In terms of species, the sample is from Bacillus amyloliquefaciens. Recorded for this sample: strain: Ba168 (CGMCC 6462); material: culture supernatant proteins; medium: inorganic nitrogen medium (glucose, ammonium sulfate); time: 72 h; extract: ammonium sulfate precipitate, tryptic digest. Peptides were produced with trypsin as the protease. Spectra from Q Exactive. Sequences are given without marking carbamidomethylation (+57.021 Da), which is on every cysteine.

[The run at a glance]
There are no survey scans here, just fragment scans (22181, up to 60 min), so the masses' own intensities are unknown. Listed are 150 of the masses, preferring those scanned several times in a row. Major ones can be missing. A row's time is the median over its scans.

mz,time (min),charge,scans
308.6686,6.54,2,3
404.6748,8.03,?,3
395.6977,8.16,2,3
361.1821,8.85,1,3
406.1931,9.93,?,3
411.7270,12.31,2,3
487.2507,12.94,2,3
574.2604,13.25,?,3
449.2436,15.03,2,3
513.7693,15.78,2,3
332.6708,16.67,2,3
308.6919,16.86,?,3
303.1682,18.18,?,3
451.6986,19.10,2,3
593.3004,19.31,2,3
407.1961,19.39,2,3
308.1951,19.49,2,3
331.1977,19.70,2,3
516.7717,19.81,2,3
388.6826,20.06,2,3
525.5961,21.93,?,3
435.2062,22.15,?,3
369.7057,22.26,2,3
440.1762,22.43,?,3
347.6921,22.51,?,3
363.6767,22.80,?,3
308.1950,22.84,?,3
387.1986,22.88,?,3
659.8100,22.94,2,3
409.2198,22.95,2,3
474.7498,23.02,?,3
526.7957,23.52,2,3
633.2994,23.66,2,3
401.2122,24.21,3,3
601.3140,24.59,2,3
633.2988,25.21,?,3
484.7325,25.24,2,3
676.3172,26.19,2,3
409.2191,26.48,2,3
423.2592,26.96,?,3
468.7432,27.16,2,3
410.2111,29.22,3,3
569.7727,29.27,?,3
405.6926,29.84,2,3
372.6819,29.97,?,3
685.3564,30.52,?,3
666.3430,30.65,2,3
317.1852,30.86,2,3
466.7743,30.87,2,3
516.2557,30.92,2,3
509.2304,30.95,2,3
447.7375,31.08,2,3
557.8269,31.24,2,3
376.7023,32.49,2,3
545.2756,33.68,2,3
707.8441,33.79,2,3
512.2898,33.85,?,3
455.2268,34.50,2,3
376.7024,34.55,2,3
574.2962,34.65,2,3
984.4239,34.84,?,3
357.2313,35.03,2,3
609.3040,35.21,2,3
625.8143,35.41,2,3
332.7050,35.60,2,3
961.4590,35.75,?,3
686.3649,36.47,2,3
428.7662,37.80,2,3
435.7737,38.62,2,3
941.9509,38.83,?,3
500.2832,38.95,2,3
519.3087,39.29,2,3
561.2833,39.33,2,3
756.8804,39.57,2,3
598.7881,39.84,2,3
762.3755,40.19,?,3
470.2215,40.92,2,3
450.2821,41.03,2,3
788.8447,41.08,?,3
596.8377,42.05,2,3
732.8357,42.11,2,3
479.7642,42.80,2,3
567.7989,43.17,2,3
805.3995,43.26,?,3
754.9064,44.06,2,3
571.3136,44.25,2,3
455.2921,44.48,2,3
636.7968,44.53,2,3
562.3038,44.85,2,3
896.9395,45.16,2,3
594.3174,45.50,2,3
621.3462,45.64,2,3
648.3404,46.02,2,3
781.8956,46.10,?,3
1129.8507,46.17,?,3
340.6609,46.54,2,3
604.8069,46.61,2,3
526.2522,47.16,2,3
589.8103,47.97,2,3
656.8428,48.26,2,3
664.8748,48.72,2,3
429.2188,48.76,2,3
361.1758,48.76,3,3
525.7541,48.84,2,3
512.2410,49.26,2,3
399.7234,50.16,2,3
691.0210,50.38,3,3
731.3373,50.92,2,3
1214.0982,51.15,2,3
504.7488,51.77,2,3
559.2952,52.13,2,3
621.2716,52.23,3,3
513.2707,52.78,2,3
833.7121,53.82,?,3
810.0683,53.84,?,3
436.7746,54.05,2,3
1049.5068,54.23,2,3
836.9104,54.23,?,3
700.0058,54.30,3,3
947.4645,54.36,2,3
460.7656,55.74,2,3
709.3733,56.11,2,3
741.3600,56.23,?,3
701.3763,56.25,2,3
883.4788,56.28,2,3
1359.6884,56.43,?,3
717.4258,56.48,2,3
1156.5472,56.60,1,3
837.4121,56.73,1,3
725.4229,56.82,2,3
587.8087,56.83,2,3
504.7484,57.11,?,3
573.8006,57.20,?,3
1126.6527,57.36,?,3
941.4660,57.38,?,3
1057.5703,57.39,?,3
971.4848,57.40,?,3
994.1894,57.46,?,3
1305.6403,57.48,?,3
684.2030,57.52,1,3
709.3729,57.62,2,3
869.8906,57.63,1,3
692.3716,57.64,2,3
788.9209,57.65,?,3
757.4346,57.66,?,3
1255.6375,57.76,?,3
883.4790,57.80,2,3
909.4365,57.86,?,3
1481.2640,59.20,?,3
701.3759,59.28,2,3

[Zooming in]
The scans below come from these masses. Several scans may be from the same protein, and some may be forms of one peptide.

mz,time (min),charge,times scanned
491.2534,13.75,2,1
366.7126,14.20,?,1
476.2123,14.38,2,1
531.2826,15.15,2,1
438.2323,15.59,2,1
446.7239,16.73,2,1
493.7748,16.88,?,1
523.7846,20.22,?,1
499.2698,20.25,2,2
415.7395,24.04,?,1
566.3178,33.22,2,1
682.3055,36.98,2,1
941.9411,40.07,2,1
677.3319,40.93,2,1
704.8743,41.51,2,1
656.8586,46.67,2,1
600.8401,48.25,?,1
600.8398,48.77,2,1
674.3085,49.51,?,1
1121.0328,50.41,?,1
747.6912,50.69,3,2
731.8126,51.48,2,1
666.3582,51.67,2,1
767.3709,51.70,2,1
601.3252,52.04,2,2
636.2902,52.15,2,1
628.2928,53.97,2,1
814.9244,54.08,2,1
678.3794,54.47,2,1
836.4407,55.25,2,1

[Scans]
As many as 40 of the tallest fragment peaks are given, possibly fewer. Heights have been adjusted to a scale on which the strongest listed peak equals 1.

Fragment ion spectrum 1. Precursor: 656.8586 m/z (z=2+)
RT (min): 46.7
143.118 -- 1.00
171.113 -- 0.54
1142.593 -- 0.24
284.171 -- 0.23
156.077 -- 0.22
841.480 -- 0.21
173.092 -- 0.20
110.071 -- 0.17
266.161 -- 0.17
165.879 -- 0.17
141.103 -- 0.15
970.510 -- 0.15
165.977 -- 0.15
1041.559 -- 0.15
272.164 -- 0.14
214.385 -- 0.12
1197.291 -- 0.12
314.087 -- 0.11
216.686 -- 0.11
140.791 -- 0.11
First choice: GITAETTELLHK, 90%
Peak annotations: y2 (284.171); y7 (841.480); y8 (970.510); y9 (1041.559); y10 (1142.593); b2 (171.113); b3 (272.164); y2-18 (266.161); a2 (143.118); internal TA (173.092); immonium H (110.071)

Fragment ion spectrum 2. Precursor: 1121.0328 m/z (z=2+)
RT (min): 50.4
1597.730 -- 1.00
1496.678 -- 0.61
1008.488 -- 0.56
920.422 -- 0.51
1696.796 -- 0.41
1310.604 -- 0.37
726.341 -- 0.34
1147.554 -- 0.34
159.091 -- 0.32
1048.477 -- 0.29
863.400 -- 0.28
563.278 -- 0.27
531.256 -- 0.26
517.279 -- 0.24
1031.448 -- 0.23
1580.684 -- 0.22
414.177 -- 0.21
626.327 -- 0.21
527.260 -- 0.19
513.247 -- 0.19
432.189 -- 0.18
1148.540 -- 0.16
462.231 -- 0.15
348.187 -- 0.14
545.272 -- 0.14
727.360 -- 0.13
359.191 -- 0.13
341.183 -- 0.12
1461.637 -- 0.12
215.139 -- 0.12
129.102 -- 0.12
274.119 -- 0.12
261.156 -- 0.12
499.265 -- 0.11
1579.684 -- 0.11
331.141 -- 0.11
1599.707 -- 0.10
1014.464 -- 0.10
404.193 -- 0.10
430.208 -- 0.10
First choice: ITGSWVTGEYVQGHYTNSNK, 99%
Peak annotations: y2 (261.156); y3 (348.187); y4 (462.231); y5 (563.278); y6 (726.341); y7 (863.400); y8 (920.422); y9 (1048.477); y10 (1147.554); y11 (1310.604); y13 (1496.678); y14 (1597.730); y15 (1696.796); b2 (215.139); b4 (359.191); b5 (545.272); y1-18 (129.102); y9-17 (1031.448); y14-17 (1580.684); b4-18 (341.183); b5-18 (527.260); b6-18 (626.327); a5 (517.279); internal SW (274.119); internal GSW (331.141); internal GSWV (430.208); internal TGSW (432.189); immonium W (159.091)

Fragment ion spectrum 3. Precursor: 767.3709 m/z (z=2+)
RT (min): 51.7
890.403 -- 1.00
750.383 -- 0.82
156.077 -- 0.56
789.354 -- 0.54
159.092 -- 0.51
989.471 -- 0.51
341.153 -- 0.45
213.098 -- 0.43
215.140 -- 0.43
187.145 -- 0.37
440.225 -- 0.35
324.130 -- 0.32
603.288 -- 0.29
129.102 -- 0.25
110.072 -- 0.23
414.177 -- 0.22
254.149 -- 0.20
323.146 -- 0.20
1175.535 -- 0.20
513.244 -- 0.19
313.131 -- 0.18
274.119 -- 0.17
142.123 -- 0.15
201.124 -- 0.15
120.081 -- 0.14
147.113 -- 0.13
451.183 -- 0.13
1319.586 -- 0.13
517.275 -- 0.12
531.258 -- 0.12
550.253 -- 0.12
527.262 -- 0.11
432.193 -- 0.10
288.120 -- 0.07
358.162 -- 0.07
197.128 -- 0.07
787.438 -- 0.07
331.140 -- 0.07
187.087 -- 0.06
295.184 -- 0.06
Relative to scan 2, this peptide measures about 707.32 Da lighter. The peaks in common include that scan's b2. Moved by the same mass: scan 2's y7 to 156.077 (y1 here), y8 to 213.098 (y2 here), y9 to 341.153 (y3 here), y10 to 440.225 (y4 here), y11 to 603.288 (y5 here).
First choice: ITGSWVTGEYVQGH, 99%
Peak annotations: y1 (156.077); y2 (213.098); y3 (341.153); y4 (440.225); y5 (603.288); y7 (789.354); y8 (890.403); y9 (989.471); y10 (1175.535); b2 (215.140); y3-18 (323.146); y3-17 (324.130); b2-18 (197.128); b3-18 (254.149); b5-18 (527.262); a2 (187.145); internal VT (201.124); internal SW (274.119); internal TGE (288.120); internal GSW-18 (313.131); internal GSW (331.140); internal TGEY (451.183); immonium H (110.072); immonium W (159.092)

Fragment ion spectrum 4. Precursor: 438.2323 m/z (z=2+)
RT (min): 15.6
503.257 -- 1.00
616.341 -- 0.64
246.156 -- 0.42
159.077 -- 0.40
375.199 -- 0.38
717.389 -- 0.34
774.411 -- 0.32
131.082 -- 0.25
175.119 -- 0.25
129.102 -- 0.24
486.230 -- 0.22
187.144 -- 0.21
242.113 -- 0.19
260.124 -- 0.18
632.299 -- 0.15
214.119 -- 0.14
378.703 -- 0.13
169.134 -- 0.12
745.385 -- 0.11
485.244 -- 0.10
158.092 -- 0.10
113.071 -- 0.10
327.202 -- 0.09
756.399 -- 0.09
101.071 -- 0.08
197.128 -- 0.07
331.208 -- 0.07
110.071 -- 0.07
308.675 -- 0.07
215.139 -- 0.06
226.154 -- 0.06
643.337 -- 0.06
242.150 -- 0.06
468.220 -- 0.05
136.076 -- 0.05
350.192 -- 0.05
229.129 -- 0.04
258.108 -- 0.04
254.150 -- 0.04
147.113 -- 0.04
First choice: TGTLQEAR, 99%
Peak annotations: y1 (175.119); y2 (246.156); y3 (375.199); y4 (503.257); y5 (616.341); y5^2 (308.675); y6 (717.389); y7 (774.411); b2 (159.077); b3 (260.124); y1-17 (158.092); y2-17 (229.129); y4-18 (485.244); y4-17 (486.230); y6-18^2 (350.192); y7-18 (756.399); y7-18^2 (378.703); b3-18 (242.113); a2 (131.082); internal TL-28 (187.144); internal TL-18 (197.128); internal TL (215.139); internal LQ (242.150); internal QE (258.108); immonium Q (101.071)

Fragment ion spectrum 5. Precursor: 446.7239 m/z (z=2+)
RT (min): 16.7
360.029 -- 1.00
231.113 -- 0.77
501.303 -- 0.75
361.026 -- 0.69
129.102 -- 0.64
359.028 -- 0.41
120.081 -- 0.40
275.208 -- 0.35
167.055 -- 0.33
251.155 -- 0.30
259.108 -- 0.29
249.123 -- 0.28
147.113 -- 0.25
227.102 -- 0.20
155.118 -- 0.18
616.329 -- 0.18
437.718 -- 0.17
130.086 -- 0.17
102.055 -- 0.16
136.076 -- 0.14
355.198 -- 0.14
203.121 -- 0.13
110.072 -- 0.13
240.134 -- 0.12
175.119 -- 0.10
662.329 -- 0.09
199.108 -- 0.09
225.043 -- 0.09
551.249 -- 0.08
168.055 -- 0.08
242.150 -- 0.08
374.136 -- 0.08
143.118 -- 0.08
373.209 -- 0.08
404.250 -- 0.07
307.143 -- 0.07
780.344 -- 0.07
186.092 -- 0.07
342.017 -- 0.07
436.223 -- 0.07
First choice: EFDPEKK, 90%
Peak annotations: y1 (147.113); y2 (275.208); y3 (404.250); y4 (501.303); y4^2 (251.155); y5 (616.329); y1-18 (129.102); y1-17 (130.086); y4-18^2 (242.150); b2-18 (259.108); b3-18 (374.136); a1 (102.055); a2 (249.123); prec-18^2 (437.718); internal PEK (355.198); immonium F (120.081)

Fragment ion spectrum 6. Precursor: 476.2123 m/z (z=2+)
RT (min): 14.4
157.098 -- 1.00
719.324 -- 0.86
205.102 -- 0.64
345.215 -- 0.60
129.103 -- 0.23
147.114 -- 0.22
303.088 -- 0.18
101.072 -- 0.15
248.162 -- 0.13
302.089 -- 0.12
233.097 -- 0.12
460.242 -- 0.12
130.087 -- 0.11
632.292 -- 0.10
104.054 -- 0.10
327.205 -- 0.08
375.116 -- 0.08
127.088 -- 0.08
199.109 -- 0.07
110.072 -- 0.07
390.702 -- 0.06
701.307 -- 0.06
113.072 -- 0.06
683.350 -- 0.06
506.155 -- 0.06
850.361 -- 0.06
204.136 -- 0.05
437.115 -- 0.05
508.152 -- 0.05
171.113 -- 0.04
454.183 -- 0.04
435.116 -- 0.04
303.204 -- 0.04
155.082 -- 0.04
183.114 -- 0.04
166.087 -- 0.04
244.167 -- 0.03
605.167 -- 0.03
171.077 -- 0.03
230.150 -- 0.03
First choice: TMSGDDPTK, 90%
Peak annotations: y1 (147.114); y2 (248.162); y3 (345.215); y4 (460.242); y6 (632.292); y7 (719.324); y8 (850.361); b2 (233.097); y1-18 (129.103); y1-17 (130.087); y2-18 (230.150); y3-18 (327.205); y7-18 (701.307); a2 (205.102); internal PT-28 (171.113); internal PT (199.109); internal SGDD (375.116); immonium M (104.054)

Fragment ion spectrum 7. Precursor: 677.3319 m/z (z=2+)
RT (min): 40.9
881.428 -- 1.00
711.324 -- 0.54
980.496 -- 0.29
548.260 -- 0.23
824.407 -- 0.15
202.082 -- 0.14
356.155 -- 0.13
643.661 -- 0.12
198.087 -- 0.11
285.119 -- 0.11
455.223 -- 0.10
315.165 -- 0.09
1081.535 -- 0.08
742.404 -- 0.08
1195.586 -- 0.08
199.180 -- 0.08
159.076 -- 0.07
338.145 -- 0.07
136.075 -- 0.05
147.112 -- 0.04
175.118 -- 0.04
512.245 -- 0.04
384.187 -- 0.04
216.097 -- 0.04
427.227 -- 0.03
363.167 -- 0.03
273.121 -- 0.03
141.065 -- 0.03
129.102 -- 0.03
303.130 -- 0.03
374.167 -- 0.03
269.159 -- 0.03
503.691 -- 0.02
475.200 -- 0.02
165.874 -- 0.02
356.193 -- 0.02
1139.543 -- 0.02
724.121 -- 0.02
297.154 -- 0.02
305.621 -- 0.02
First choice: ASGGTVGIYGANMR, 99%
Peak annotations: y1 (175.118); y5 (548.260); y6 (711.324); y7 (824.407); y8 (881.428); y9 (980.496); y10 (1081.535); y12 (1195.586); b2 (159.076); b3 (216.097); b4 (273.121); b5 (374.167); b2-18 (141.065); b3-18 (198.087); b5-18 (356.155); b6-18 (455.223); b7-18 (512.245); internal SGG (202.082); internal SGGT (303.130); internal GGTV (315.165); immonium Y (136.075)

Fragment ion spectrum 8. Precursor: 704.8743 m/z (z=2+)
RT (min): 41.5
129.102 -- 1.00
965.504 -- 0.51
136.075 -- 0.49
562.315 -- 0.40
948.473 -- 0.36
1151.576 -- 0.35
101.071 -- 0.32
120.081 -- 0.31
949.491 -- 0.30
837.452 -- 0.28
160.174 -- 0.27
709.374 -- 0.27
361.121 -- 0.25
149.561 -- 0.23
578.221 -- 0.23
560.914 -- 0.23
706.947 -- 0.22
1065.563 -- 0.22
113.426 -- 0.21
First choice: VGTSVQQFNTSIK, 90%
Peak annotations: y5 (562.315); y6 (709.374); y7 (837.452); y8 (965.504); y8-17 (948.473); a2 (129.102); immonium Q (101.071); immonium F (120.081)

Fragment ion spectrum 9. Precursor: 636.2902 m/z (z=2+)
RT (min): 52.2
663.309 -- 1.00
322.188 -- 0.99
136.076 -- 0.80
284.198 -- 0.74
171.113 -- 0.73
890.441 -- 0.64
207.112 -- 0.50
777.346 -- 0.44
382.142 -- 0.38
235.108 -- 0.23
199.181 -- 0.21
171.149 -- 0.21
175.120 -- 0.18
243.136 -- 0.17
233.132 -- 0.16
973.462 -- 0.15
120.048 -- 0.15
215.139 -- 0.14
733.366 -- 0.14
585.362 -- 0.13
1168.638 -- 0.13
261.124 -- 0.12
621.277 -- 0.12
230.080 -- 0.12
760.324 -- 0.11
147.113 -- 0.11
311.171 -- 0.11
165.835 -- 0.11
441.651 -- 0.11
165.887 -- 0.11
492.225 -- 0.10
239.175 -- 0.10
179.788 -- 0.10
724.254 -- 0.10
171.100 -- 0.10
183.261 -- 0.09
First choice: AYM(ox)LNPEDFR, 99%
Peak annotations: y1 (175.120); y2 (322.188); y5 (663.309); y6 (777.346); y7 (890.441); b2 (235.108); b3 (382.142); y6-17 (760.324); a2 (207.112); immonium Y (136.076)

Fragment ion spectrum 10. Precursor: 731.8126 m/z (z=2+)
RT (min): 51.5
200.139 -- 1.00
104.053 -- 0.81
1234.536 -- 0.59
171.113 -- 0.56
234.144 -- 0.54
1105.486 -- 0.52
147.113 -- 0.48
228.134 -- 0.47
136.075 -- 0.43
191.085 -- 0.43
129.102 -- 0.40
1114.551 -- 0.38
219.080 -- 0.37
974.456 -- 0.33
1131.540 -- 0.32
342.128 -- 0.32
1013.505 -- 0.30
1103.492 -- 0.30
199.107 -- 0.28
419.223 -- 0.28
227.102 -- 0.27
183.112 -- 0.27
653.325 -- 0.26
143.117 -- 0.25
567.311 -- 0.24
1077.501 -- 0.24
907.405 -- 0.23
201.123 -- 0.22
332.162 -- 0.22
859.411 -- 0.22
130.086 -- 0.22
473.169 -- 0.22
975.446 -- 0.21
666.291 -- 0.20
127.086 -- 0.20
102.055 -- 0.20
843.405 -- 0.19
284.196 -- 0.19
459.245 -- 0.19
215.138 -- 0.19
First choice: MPEDMYEGYISK, 99%
Peak annotations: y1 (147.113); y2 (234.144); y5 (567.311); y7 (859.411); y9 (1105.486); y10 (1234.536); y11^2 (666.291); b4 (473.169); y1-18 (129.102); y1-17 (130.086); internal PED (342.128); immonium E (102.055); immonium M (104.053); immonium Y (136.075)
Likely also present: NLMESSFYASGQK (2+, m/z 731.34): b2 (228.134); y4 (419.223); y6 (653.325); y9 (974.456); y10 (1103.492)

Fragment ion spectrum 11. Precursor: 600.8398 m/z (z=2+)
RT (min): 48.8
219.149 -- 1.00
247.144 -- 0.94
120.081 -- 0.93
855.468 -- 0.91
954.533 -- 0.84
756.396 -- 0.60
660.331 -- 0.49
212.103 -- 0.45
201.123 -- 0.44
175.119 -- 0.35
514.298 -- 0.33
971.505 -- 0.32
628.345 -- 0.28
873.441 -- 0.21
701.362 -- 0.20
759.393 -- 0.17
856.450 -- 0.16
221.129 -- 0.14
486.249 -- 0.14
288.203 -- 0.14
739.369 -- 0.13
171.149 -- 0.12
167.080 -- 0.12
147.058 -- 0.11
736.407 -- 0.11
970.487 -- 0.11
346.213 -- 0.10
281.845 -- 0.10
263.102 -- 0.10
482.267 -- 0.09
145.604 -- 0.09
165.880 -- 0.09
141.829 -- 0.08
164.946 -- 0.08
First choice: FVVVQNPELR, 99%
Peak annotations: y1 (175.119); y2 (288.203); y4 (514.298); y5 (628.345); y6 (756.396); y7 (855.468); y8 (954.533); b2 (247.144); b3 (346.213); y6-17 (739.369); a2 (219.149); internal NP (212.103); immonium F (120.081)

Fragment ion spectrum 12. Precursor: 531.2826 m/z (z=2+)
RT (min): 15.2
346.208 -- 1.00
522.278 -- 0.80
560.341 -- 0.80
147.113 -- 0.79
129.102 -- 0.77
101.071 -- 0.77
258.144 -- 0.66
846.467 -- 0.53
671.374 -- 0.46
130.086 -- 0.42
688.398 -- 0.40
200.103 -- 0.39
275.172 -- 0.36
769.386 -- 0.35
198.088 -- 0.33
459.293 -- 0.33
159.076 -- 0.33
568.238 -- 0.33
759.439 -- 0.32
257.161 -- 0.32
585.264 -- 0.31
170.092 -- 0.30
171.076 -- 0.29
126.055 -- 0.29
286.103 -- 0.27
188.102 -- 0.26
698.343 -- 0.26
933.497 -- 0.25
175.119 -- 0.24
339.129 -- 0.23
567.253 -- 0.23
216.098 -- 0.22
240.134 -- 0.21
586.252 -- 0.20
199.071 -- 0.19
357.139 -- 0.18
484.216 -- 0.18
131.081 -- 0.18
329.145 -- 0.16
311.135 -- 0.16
First choice: QSSAQTIAQK, 99%
Peak annotations: y1 (147.113); y2 (275.172); y3 (346.208); y4 (459.293); y5 (560.341); y6 (688.398); y7 (759.439); y8 (846.467); y9 (933.497); b2 (216.098); y1-18 (129.102); y1-17 (130.086); y2-18 (257.161); y2-17 (258.144); y6-17 (671.374); b2-18 (198.088); b2-17 (199.071); b3-17 (286.103); b4-17 (357.139); b5-18 (484.216); b6-18 (585.264); b6-17 (586.252); b7-18 (698.343); b8-18 (769.386); a1 (101.071); a2 (188.102); prec-18^2 (522.278); internal SA-28 (131.081); internal SA (159.076); internal AQ (200.103)

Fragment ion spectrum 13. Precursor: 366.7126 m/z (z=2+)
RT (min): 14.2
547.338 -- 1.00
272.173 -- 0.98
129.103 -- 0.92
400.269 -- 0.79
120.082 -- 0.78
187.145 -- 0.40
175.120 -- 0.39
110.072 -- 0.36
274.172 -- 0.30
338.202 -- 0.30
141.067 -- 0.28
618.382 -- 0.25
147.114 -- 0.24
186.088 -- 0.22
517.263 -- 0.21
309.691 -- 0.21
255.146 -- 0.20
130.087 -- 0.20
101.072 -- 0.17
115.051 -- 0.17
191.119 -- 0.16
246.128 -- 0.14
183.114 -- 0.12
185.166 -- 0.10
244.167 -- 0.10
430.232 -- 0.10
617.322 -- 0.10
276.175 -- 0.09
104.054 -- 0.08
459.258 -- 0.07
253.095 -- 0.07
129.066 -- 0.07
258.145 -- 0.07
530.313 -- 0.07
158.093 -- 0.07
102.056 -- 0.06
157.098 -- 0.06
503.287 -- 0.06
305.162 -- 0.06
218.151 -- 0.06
First choice: GGAFKPR, 99%
Peak annotations: y1 (175.120); y2 (272.173); y3 (400.269); y4 (547.338); y4^2 (274.172); y5^2 (309.691); y6^2 (338.202); b2 (115.051); b3 (186.088); y2-17 (255.146); y4-17 (530.313); a3 (158.093); internal GA-28 (101.072); internal GA (129.066); internal FK (276.175); immonium F (120.082)

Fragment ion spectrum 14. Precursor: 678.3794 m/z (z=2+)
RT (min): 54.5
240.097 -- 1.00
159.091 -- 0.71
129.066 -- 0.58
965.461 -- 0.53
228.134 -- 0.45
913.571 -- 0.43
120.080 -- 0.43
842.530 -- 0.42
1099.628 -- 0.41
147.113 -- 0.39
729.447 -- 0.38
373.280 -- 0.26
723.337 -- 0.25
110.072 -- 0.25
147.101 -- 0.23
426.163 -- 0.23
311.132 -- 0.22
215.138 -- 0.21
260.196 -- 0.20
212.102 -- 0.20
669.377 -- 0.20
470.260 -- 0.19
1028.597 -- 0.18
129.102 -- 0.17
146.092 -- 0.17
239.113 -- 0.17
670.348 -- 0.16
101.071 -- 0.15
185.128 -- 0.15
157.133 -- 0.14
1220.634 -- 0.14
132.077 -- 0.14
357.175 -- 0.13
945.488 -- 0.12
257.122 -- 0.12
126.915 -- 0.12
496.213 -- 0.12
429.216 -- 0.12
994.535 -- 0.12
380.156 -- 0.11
First choice: QQADALNLEILK, 99%
Peak annotations: y1 (147.113); y2 (260.196); y3 (373.280); y6 (729.447); y7 (842.530); y8 (913.571); y9 (1028.597); y10 (1099.628); b2 (257.122); y1-18 (129.102); b2-18 (239.113); b2-17 (240.097); b3-17 (311.132); b4-17 (426.163); b5-18 (496.213); b7-18 (723.337); b9-18 (965.461); a1 (101.071); prec-18^2 (669.377); internal AL-28 (157.133); internal AL (185.128); internal LN (228.134); internal NLE (357.175); internal LNLE (470.260)

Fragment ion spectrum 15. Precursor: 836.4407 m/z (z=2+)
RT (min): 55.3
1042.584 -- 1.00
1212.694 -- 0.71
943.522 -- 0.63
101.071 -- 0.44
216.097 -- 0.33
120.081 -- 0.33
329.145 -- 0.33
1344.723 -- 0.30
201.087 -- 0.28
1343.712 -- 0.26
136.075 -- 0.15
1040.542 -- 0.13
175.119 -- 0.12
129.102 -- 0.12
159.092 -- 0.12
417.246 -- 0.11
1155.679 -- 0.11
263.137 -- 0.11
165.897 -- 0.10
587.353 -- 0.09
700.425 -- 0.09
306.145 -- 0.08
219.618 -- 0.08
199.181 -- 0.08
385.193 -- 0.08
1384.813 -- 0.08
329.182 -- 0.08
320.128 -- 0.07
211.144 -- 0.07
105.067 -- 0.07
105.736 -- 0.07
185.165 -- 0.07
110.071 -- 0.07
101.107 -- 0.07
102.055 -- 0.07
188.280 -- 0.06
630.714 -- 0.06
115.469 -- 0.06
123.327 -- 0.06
First choice: AEQMGIVNELAVLER, 99%
Peak annotations: y1 (175.119); y3 (417.246); y5 (587.353); y6 (700.425); y8 (943.522); y9 (1042.584); y10 (1155.679); y11 (1212.694); b2 (201.087); b3 (329.145); immonium Q (101.071); immonium E (102.055)

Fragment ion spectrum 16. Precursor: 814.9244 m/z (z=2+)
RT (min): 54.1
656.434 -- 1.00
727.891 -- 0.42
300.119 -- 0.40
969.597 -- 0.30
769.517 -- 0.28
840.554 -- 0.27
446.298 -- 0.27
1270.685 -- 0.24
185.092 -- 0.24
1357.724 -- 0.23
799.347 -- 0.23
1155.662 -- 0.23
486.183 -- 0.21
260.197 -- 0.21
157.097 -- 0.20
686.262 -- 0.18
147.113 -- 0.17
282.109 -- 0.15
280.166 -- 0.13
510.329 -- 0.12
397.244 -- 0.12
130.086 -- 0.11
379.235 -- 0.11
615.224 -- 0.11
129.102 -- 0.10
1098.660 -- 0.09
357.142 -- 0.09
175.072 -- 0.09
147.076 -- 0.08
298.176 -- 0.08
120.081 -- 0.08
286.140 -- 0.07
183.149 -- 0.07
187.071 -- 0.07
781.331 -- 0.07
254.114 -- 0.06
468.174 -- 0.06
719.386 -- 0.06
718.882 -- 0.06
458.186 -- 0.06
First choice: SSPSDGEEALPISVLK, 99%
Peak annotations: y1 (147.113); y2 (260.197); y4 (446.298); y6 (656.434); y7 (769.517); y8 (840.554); y9 (969.597); y11 (1155.662); y12 (1270.685); y13 (1357.724); y14^2 (727.891); b2 (175.072); y1-18 (129.102); y1-17 (130.086); y14-18^2 (718.882); b3-18 (254.114); a2 (147.076); internal SP-28 (157.097); internal SP (185.092); internal GE (187.071); internal PIS-18 (280.166); internal PSD-18 (282.109); internal PIS (298.176); internal PSD (300.119); internal PSDG (357.142); internal PISV (397.244); internal PSDGE (486.183); internal PISVL (510.329); internal PSDGEE (615.224); y14-18^2 13C (719.386)

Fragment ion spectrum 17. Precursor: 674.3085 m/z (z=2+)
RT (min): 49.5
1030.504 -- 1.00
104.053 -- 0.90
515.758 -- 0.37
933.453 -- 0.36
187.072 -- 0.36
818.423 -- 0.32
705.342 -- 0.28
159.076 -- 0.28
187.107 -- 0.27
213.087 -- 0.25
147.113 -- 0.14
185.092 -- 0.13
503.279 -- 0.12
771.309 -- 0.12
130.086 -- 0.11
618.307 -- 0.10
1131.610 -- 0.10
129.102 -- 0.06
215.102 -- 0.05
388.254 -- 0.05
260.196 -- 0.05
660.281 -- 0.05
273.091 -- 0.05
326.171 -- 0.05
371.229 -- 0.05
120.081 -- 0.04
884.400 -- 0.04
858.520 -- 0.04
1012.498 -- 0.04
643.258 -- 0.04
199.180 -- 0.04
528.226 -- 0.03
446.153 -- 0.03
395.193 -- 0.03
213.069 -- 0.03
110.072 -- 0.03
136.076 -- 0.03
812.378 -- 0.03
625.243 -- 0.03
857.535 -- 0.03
First choice: DAMPDLSDDQLK, 99%
Peak annotations: y1 (147.113); y2 (260.196); y3 (388.254); y4 (503.279); y5 (618.307); y6 (705.342); y7 (818.423); y8 (933.453); y9 (1030.504); y9^2 (515.758); b2 (187.072); y1-18 (129.102); y1-17 (130.086); y3-17 (371.229); y9-18 (1012.498); a2 (159.076); internal PD-28 (185.092); internal PD (213.087); internal PDL (326.171); internal SDDQ (446.153); internal PDLSD (528.226); internal PDLSDD (643.258); immonium M (104.053)

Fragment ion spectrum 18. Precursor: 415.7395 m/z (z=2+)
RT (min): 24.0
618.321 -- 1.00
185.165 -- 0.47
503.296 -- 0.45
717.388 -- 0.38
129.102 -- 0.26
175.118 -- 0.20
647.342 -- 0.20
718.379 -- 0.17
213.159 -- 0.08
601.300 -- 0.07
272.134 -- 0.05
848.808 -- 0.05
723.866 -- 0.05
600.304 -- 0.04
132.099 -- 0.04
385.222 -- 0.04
First choice: IVDTLNR, 99%
Peak annotations: y1 (175.118); y4 (503.296); y5 (618.321); y6 (717.388); b2 (213.159); y2-17 (272.134); y3-17 (385.222); y5-18 (600.304); y5-17 (601.300); a2 (185.165)

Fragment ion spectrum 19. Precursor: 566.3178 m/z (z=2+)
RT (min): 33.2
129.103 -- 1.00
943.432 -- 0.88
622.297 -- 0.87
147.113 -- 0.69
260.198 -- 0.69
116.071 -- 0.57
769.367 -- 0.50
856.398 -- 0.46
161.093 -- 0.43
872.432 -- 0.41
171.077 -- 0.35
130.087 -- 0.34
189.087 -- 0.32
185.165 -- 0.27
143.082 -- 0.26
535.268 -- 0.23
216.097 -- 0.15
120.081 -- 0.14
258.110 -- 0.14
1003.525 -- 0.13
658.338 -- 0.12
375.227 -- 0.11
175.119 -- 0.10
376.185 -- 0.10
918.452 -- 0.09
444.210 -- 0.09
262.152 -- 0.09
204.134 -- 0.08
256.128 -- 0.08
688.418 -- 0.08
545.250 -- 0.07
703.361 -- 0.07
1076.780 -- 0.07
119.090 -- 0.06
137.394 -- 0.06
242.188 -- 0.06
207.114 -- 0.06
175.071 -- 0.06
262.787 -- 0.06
First choice: KAEDTIVDIK, 99%
Peak annotations: y1 (147.113); y2 (260.198); y3 (375.227); y6 (688.418); y9 (1003.525); b4 (444.210); b5 (545.250); b6 (658.338); b8 (872.432); y1-18 (129.103); y1-17 (130.087)

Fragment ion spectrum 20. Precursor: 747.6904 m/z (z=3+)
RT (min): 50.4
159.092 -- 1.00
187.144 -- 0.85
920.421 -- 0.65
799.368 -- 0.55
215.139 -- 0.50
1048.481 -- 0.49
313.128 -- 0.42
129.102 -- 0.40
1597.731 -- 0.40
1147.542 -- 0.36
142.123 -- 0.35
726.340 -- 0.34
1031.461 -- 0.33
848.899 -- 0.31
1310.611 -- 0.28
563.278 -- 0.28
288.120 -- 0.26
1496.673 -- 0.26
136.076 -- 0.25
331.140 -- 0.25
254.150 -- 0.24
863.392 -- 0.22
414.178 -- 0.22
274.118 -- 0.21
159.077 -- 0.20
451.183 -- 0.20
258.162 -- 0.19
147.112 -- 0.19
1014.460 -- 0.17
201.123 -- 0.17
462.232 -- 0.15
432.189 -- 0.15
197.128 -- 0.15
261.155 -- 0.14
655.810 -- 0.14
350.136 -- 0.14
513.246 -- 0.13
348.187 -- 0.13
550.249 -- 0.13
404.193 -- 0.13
The same neutral mass as scan 2, at another charge and at about the same time. The peaks in common include that scan's y6, y7, y8, y9, y10, y11, y13 and y14.
First choice: ITGSWVTGEYVQGHYTNSNK, 99%
Peak annotations: y1 (147.112); y2 (261.155); y3 (348.187); y4 (462.232); y5 (563.278); y6 (726.340); y7 (863.392); y8 (920.421); y9 (1048.481); y10 (1147.542); y11 (1310.611); y11^2 (655.810); y13 (1496.673); y14 (1597.731); y14^2 (799.368); y15^2 (848.899); b2 (215.139); y1-18 (129.102); y9-17 (1031.461); b2-18 (197.128); b3-18 (254.150); a2 (187.144); internal TG (159.077); internal VT (201.123); internal SW (274.118); internal TGE (288.120); internal GSW-18 (313.128); internal GSW (331.140); internal GEY (350.136); internal TGSW (432.189); internal TGEY (451.183); immonium Y (136.076); immonium W (159.092)

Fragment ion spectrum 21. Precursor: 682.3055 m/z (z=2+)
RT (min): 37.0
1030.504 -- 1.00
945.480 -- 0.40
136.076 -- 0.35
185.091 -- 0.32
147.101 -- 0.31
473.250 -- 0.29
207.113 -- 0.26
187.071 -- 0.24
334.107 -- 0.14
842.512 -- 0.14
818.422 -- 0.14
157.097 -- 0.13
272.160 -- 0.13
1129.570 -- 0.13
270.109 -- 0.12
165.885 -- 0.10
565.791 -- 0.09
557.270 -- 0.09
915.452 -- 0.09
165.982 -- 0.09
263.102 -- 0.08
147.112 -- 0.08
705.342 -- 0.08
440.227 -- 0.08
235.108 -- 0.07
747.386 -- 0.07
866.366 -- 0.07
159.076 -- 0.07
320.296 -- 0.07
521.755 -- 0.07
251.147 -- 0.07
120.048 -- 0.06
Compared with scan 17, the neutral mass is about 15.99 Da heavier. The peaks in common include scan 17's b2, y1, y6, y7 and y9.
First choice: DAM(ox)PDLSDDQLK, 90%
Peak annotations: y1 (147.112); y6 (705.342); y7 (818.422); y9 (1030.504); b2 (187.071); b3 (334.107); y8-18 (915.452); b3-64 (270.109); a2 (159.076)

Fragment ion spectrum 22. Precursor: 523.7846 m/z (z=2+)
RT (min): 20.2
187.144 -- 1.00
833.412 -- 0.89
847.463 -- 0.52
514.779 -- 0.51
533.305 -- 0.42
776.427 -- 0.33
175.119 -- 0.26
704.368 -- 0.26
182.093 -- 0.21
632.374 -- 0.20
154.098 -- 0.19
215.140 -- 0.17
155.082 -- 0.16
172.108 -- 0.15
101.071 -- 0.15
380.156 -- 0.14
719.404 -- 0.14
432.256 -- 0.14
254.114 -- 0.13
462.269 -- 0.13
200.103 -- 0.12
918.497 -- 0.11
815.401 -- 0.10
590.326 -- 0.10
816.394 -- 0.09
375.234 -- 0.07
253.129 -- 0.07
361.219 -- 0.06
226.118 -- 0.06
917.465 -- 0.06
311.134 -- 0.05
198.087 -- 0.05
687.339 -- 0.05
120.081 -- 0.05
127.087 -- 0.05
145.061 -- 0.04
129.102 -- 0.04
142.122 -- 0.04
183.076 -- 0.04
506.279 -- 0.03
First choice: QAAGSVTASVR, 99%
Peak annotations: y1 (175.119); y3 (361.219); y4 (432.256); y5 (533.305); y6 (632.374); y7 (719.404); y8 (776.427); y9 (847.463); y10 (918.497); b2 (200.103); b2-18 (182.093); b2-17 (183.076); b3-18 (253.129); b3-17 (254.114); b4-17 (311.134); a1 (101.071); a2 (172.108); prec-18^2 (514.779); internal GS (145.061)

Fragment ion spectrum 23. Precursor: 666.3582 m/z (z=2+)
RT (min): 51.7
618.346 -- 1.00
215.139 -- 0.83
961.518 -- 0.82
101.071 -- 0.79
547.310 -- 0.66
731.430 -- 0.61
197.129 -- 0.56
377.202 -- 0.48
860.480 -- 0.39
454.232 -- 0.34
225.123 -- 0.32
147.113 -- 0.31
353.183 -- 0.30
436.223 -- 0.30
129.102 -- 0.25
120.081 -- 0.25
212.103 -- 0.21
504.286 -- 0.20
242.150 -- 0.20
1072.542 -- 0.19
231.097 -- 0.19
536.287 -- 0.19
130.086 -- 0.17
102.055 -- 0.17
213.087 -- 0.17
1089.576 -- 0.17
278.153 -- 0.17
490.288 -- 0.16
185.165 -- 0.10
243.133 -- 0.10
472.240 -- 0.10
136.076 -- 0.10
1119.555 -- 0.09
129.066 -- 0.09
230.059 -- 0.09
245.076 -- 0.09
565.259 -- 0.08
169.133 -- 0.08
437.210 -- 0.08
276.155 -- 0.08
First choice: ELQTEIAGLTEK, 99%
Peak annotations: y1 (147.113); y2 (276.155); y3 (377.202); y4 (490.288); y5 (547.310); y6 (618.346); y7 (731.430); y8 (860.480); y9 (961.518); y10 (1089.576); b2 (243.133); b4 (472.240); y1-18 (129.102); y1-17 (130.086); y10-17 (1072.542); y10-18^2 (536.287); b2-18 (225.123); b3-18 (353.183); b4-18 (454.232); a1 (102.055); a2 (215.139); internal AG (129.066); internal TE-18 (213.087); internal TE (231.097); internal LQ (242.150); immonium Q (101.071)

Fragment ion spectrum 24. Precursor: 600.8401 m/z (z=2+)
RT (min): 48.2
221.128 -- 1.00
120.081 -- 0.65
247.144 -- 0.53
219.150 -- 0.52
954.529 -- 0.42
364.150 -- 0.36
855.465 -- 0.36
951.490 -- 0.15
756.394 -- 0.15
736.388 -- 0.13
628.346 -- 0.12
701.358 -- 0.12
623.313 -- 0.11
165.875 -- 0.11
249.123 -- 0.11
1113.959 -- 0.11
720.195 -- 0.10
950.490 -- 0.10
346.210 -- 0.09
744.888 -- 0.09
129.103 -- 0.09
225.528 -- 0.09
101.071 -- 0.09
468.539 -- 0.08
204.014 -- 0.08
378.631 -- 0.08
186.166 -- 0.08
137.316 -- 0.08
The same precursor as scan 11. Recurring here: scan 11's b2, b3, y5, y6, y7 and y8.
First choice: FVVVQNPELR, 90%
Peak annotations: y5 (628.346); y6 (756.394); y7 (855.465); y8 (954.529); b2 (247.144); b3 (346.210); a2 (219.150); immonium Q (101.071); immonium F (120.081)

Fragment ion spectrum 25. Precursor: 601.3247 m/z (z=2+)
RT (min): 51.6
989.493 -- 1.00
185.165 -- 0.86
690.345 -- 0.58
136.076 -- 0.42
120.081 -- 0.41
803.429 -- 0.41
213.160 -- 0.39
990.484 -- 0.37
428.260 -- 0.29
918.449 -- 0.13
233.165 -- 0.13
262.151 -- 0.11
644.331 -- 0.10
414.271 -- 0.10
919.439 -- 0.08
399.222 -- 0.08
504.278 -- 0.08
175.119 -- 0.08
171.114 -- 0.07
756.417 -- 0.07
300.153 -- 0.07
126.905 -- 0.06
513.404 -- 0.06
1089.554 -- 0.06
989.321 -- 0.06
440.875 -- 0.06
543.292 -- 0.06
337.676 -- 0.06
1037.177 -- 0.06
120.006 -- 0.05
First choice: LVADIGELESR, 99%
Peak annotations: y1 (175.119); y2 (262.151); y4 (504.278); y6 (690.345); y7 (803.429); y8 (918.449); y9 (989.493); b2 (213.160); b4 (399.222); a2 (185.165); internal VA (171.114); internal ADI (300.153)

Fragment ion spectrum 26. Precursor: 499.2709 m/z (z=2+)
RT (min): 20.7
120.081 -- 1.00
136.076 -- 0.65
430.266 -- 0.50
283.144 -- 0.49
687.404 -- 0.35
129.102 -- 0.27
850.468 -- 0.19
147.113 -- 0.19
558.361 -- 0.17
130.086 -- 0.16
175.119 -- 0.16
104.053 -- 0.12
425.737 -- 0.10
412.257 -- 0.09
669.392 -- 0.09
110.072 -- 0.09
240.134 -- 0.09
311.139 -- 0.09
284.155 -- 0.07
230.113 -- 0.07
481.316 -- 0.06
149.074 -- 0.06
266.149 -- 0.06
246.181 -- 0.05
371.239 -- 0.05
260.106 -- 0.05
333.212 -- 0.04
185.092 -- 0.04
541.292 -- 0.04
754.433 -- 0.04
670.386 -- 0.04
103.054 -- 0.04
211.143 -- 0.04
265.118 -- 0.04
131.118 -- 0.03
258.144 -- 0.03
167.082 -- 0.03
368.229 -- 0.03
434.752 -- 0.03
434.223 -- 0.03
First choice: FYEKPSVK, 99%
Peak annotations: y1 (147.113); y2 (246.181); y3 (333.212); y4 (430.266); y5 (558.361); y6 (687.404); y7 (850.468); y7^2 (425.737); b2 (311.139); y1-18 (129.102); y1-17 (130.086); y4-18 (412.257); y6-18 (669.392); a2 (283.144); internal PS-18 (167.082); internal PS (185.092); internal EK-18 (240.134); internal EK (258.144); immonium F (120.081); immonium Y (136.076)

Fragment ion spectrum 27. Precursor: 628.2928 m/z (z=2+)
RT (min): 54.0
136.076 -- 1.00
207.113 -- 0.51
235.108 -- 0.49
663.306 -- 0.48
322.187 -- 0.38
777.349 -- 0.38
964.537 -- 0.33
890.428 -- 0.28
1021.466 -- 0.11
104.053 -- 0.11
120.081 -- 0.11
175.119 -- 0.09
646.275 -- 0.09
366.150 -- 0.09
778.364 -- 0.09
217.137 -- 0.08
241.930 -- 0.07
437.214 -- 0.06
Against scan 9, this peptide measures about 15.99 Da lighter. Recurring here: that scan's b2, y1, y2, y5, y6 and y7. Moved by the same mass: that scan's b3 to 366.150.
First choice: AYMLNPEDFR, 99%
Peak annotations: y1 (175.119); y2 (322.187); y3 (437.214); y5 (663.306); y6 (777.349); y7 (890.428); y8 (1021.466); b2 (235.108); b3 (366.150); y5-17 (646.275); a2 (207.113); immonium M (104.053); immonium F (120.081); immonium Y (136.076)

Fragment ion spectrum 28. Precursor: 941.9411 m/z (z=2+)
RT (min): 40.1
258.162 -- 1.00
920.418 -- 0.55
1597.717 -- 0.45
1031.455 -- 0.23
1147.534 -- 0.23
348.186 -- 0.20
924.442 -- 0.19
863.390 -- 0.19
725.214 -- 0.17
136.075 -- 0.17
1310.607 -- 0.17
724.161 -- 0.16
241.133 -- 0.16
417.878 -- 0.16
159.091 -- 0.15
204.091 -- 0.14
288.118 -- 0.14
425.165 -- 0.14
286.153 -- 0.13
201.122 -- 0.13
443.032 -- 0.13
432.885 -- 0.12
Relative to scan 20, the neutral mass is about 358.18 Da lighter. The peaks in common include that scan's y3, y7, y8, y10, y11 and y14.
First choice: WVTGEYVQGHYTNSNK, 90%
Peak annotations: y3 (348.186); y7 (863.390); y8 (920.418); y10 (1147.534); y11 (1310.607); y14 (1597.717); b2 (286.153); y9-17 (1031.455); a2 (258.162); internal VT (201.122); internal TGE (288.118); immonium Y (136.075); immonium W (159.091)

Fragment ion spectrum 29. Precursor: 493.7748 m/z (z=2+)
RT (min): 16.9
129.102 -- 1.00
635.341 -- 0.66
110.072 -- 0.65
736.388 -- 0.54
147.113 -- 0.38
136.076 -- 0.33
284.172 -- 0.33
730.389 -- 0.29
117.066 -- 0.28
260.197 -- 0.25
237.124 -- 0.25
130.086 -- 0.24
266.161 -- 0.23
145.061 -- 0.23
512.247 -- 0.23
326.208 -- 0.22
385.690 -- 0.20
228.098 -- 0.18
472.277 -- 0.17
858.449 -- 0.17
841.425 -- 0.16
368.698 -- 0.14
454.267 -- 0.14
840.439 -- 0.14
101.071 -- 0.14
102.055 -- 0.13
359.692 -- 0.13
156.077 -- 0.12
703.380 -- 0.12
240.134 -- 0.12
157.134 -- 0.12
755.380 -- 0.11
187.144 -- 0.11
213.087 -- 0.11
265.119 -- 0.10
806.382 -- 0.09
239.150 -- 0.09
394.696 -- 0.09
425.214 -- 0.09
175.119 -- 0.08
First choice: KQFDAIHK, 99%
Peak annotations: y1 (147.113); y2 (284.172); y6 (730.389); y7 (858.449); b6 (703.380); b7 (840.439); y1-18 (129.102); y1-17 (130.086); y2-18 (266.161); y7-17 (841.425); b2-18 (239.150); b2-17 (240.134); immonium Q (101.071); immonium H (110.072)

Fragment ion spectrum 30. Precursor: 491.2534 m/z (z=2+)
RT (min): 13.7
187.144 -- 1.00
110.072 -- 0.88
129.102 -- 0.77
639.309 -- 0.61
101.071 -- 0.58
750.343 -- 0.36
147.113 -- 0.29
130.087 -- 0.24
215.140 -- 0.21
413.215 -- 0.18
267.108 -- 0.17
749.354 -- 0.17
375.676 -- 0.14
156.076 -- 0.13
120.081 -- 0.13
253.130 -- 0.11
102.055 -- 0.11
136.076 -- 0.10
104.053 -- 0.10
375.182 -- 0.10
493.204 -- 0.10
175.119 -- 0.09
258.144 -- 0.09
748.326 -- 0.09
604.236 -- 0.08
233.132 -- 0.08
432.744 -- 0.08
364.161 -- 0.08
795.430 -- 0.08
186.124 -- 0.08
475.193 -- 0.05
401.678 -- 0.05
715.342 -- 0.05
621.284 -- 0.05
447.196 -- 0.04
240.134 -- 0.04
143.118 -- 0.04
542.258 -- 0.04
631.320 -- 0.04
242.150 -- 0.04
First choice: TLQPEHEK, 99%
Peak annotations: y1 (147.113); y3 (413.215); y4 (542.258); y5 (639.309); b2 (215.140); y1-18 (129.102); y1-17 (130.087); y2-18 (258.144); y6-18 (749.354); y6-17 (750.343); y6-18^2 (375.182); y6-17^2 (375.676); a2 (187.144); internal LQ (242.150); internal EH (267.108); internal PEH (364.161); internal PEHE (493.204); immonium Q (101.071); immonium E (102.055); immonium H (110.072)

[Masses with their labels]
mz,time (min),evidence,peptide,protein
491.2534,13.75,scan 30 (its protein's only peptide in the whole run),TLQPEHEK,gerD (rests on one peptide)
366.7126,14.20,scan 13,GGAFKPR,Bifunctional 3-deoxy-7-phosphoheptulonate synthase/chorismate mutase (A0A9Q6JN34)
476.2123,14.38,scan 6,TMSGDDPTK,pdhA
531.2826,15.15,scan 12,QSSAQTIAQK,pdhA
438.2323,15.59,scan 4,TGTLQEAR,rpsU
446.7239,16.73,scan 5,EFDPEKK,NAD(P)H-dependent oxidoreductase (A0AAP3YIR8)
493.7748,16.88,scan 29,KQFDAIHK,pdhA
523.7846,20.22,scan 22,QAAGSVTASVR,DUF948 domain-containing protein (A0AAP3YDG2)
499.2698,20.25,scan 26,FYEKPSVK,rpsU
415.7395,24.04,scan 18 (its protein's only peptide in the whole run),IVDTLNR,DUF4264 domain-containing protein (A0A1Y0XCV4) (rests on one peptide)
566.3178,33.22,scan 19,KAEDTIVDIK,Bifunctional 3-deoxy-7-phosphoheptulonate synthase/chorismate mutase (A0A9Q6JN34)
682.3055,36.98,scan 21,DAM(ox)PDLSDDQLK,pdhA
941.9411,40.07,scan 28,WVTGEYVQGHYTNSNK,SH3 domain-containing protein (A0A9Q3LG31)
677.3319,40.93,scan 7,ASGGTVGIYGANMR,SH3 domain-containing protein (A0A9Q3LG31)
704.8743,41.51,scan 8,VGTSVQQFNTSIK,DUF948 domain-containing protein (A0AAP3YDG2)
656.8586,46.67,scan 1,GITAETTELLHK,DUF948 domain-containing protein (A0AAP3YDG2)
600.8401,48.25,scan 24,FVVVQNPELR,NAD(P)H-dependent oxidoreductase (A0AAP3YIR8)
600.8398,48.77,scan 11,FVVVQNPELR,NAD(P)H-dependent oxidoreductase (A0AAP3YIR8)
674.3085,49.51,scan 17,DAMPDLSDDQLK,pdhA
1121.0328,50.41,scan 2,ITGSWVTGEYVQGHYTNSNK,SH3 domain-containing protein (A0A9Q3LG31)
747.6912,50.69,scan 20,ITGSWVTGEYVQGHYTNSNK,SH3 domain-containing protein (A0A9Q3LG31)
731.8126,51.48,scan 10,MPEDMYEGYISK,NAD(P)H-dependent oxidoreductase (A0AAP3YIR8)
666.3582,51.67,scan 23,ELQTEIAGLTEK,YfhH family protein (A0AAP3YHR2)
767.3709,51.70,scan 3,ITGSWVTGEYVQGH,SH3 domain-containing protein (A0A9Q3LG31)
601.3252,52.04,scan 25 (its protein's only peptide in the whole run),LVADIGELESR,Phage shock protein A (A0AAP7N4U2) (rests on one peptide)
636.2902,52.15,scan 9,AYM(ox)LNPEDFR,YfhH family protein (A0AAP3YHR2)
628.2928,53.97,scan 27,AYMLNPEDFR,YfhH family protein (A0AAP3YHR2)
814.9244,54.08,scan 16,SSPSDGEEALPISVLK,YfhH family protein (A0AAP3YHR2)
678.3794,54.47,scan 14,QQADALNLEILK,Bifunctional 3-deoxy-7-phosphoheptulonate synthase/chorismate mutase (A0A9Q6JN34)
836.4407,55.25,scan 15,AEQMGIVNELAVLER,YfhH family protein (A0AAP3YHR2)

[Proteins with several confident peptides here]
- Scans 1, 8 and 22: 3 peptides of DUF948 domain-containing protein (PV946_04495, A0AAP3YDG2). These scans cover residues 50-61 and 86-109 of its 140 residues.
- Scans 2, 3, 7, 20 and 28: 4 peptides of SH3 domain-containing protein (PV946_15850, A0A9Q3LG31). These scans cover residues 42-55 and 74-93 of its 117 residues.
- Scans 4 and 26: 2 peptides of Small ribosomal subunit protein bS21 (rpsU, A0A9Q5P3S5). These scans cover residues 26-33 and 37-44 of its 57 residues.
- Scans 5, 10, 11 and 24: 3 peptides of NAD(P)H-dependent oxidoreductase (PV946_19565, A0AAP3YIR8). These scans cover residues 20-26, 53-62 and 110-121 of its 221 residues.
- Scans 6, 12, 17, 21 and 29: 4 peptides of Pyruvate dehydrogenase E1 component subunit alpha (pdhA, Q1RS58). These scans cover residues 14-21, 39-50, 216-225 and 275-283 of its 371 residues.
- Scans 9, 15, 16, 23 and 27: 4 peptides of YfhH family protein (PV946_19865, A0AAP3YHR2). These scans cover residues 12-23, 27-41, 48-57 and 86-101 of its 104 residues.
- Scans 13, 14 and 19: 3 peptides of Bifunctional 3-deoxy-7-phosphoheptulonate synthase/chorismate mutase (PV946_04480, A0A9Q6JN34). These scans cover residues 11-22, 101-110 and 151-157 of its 358 residues.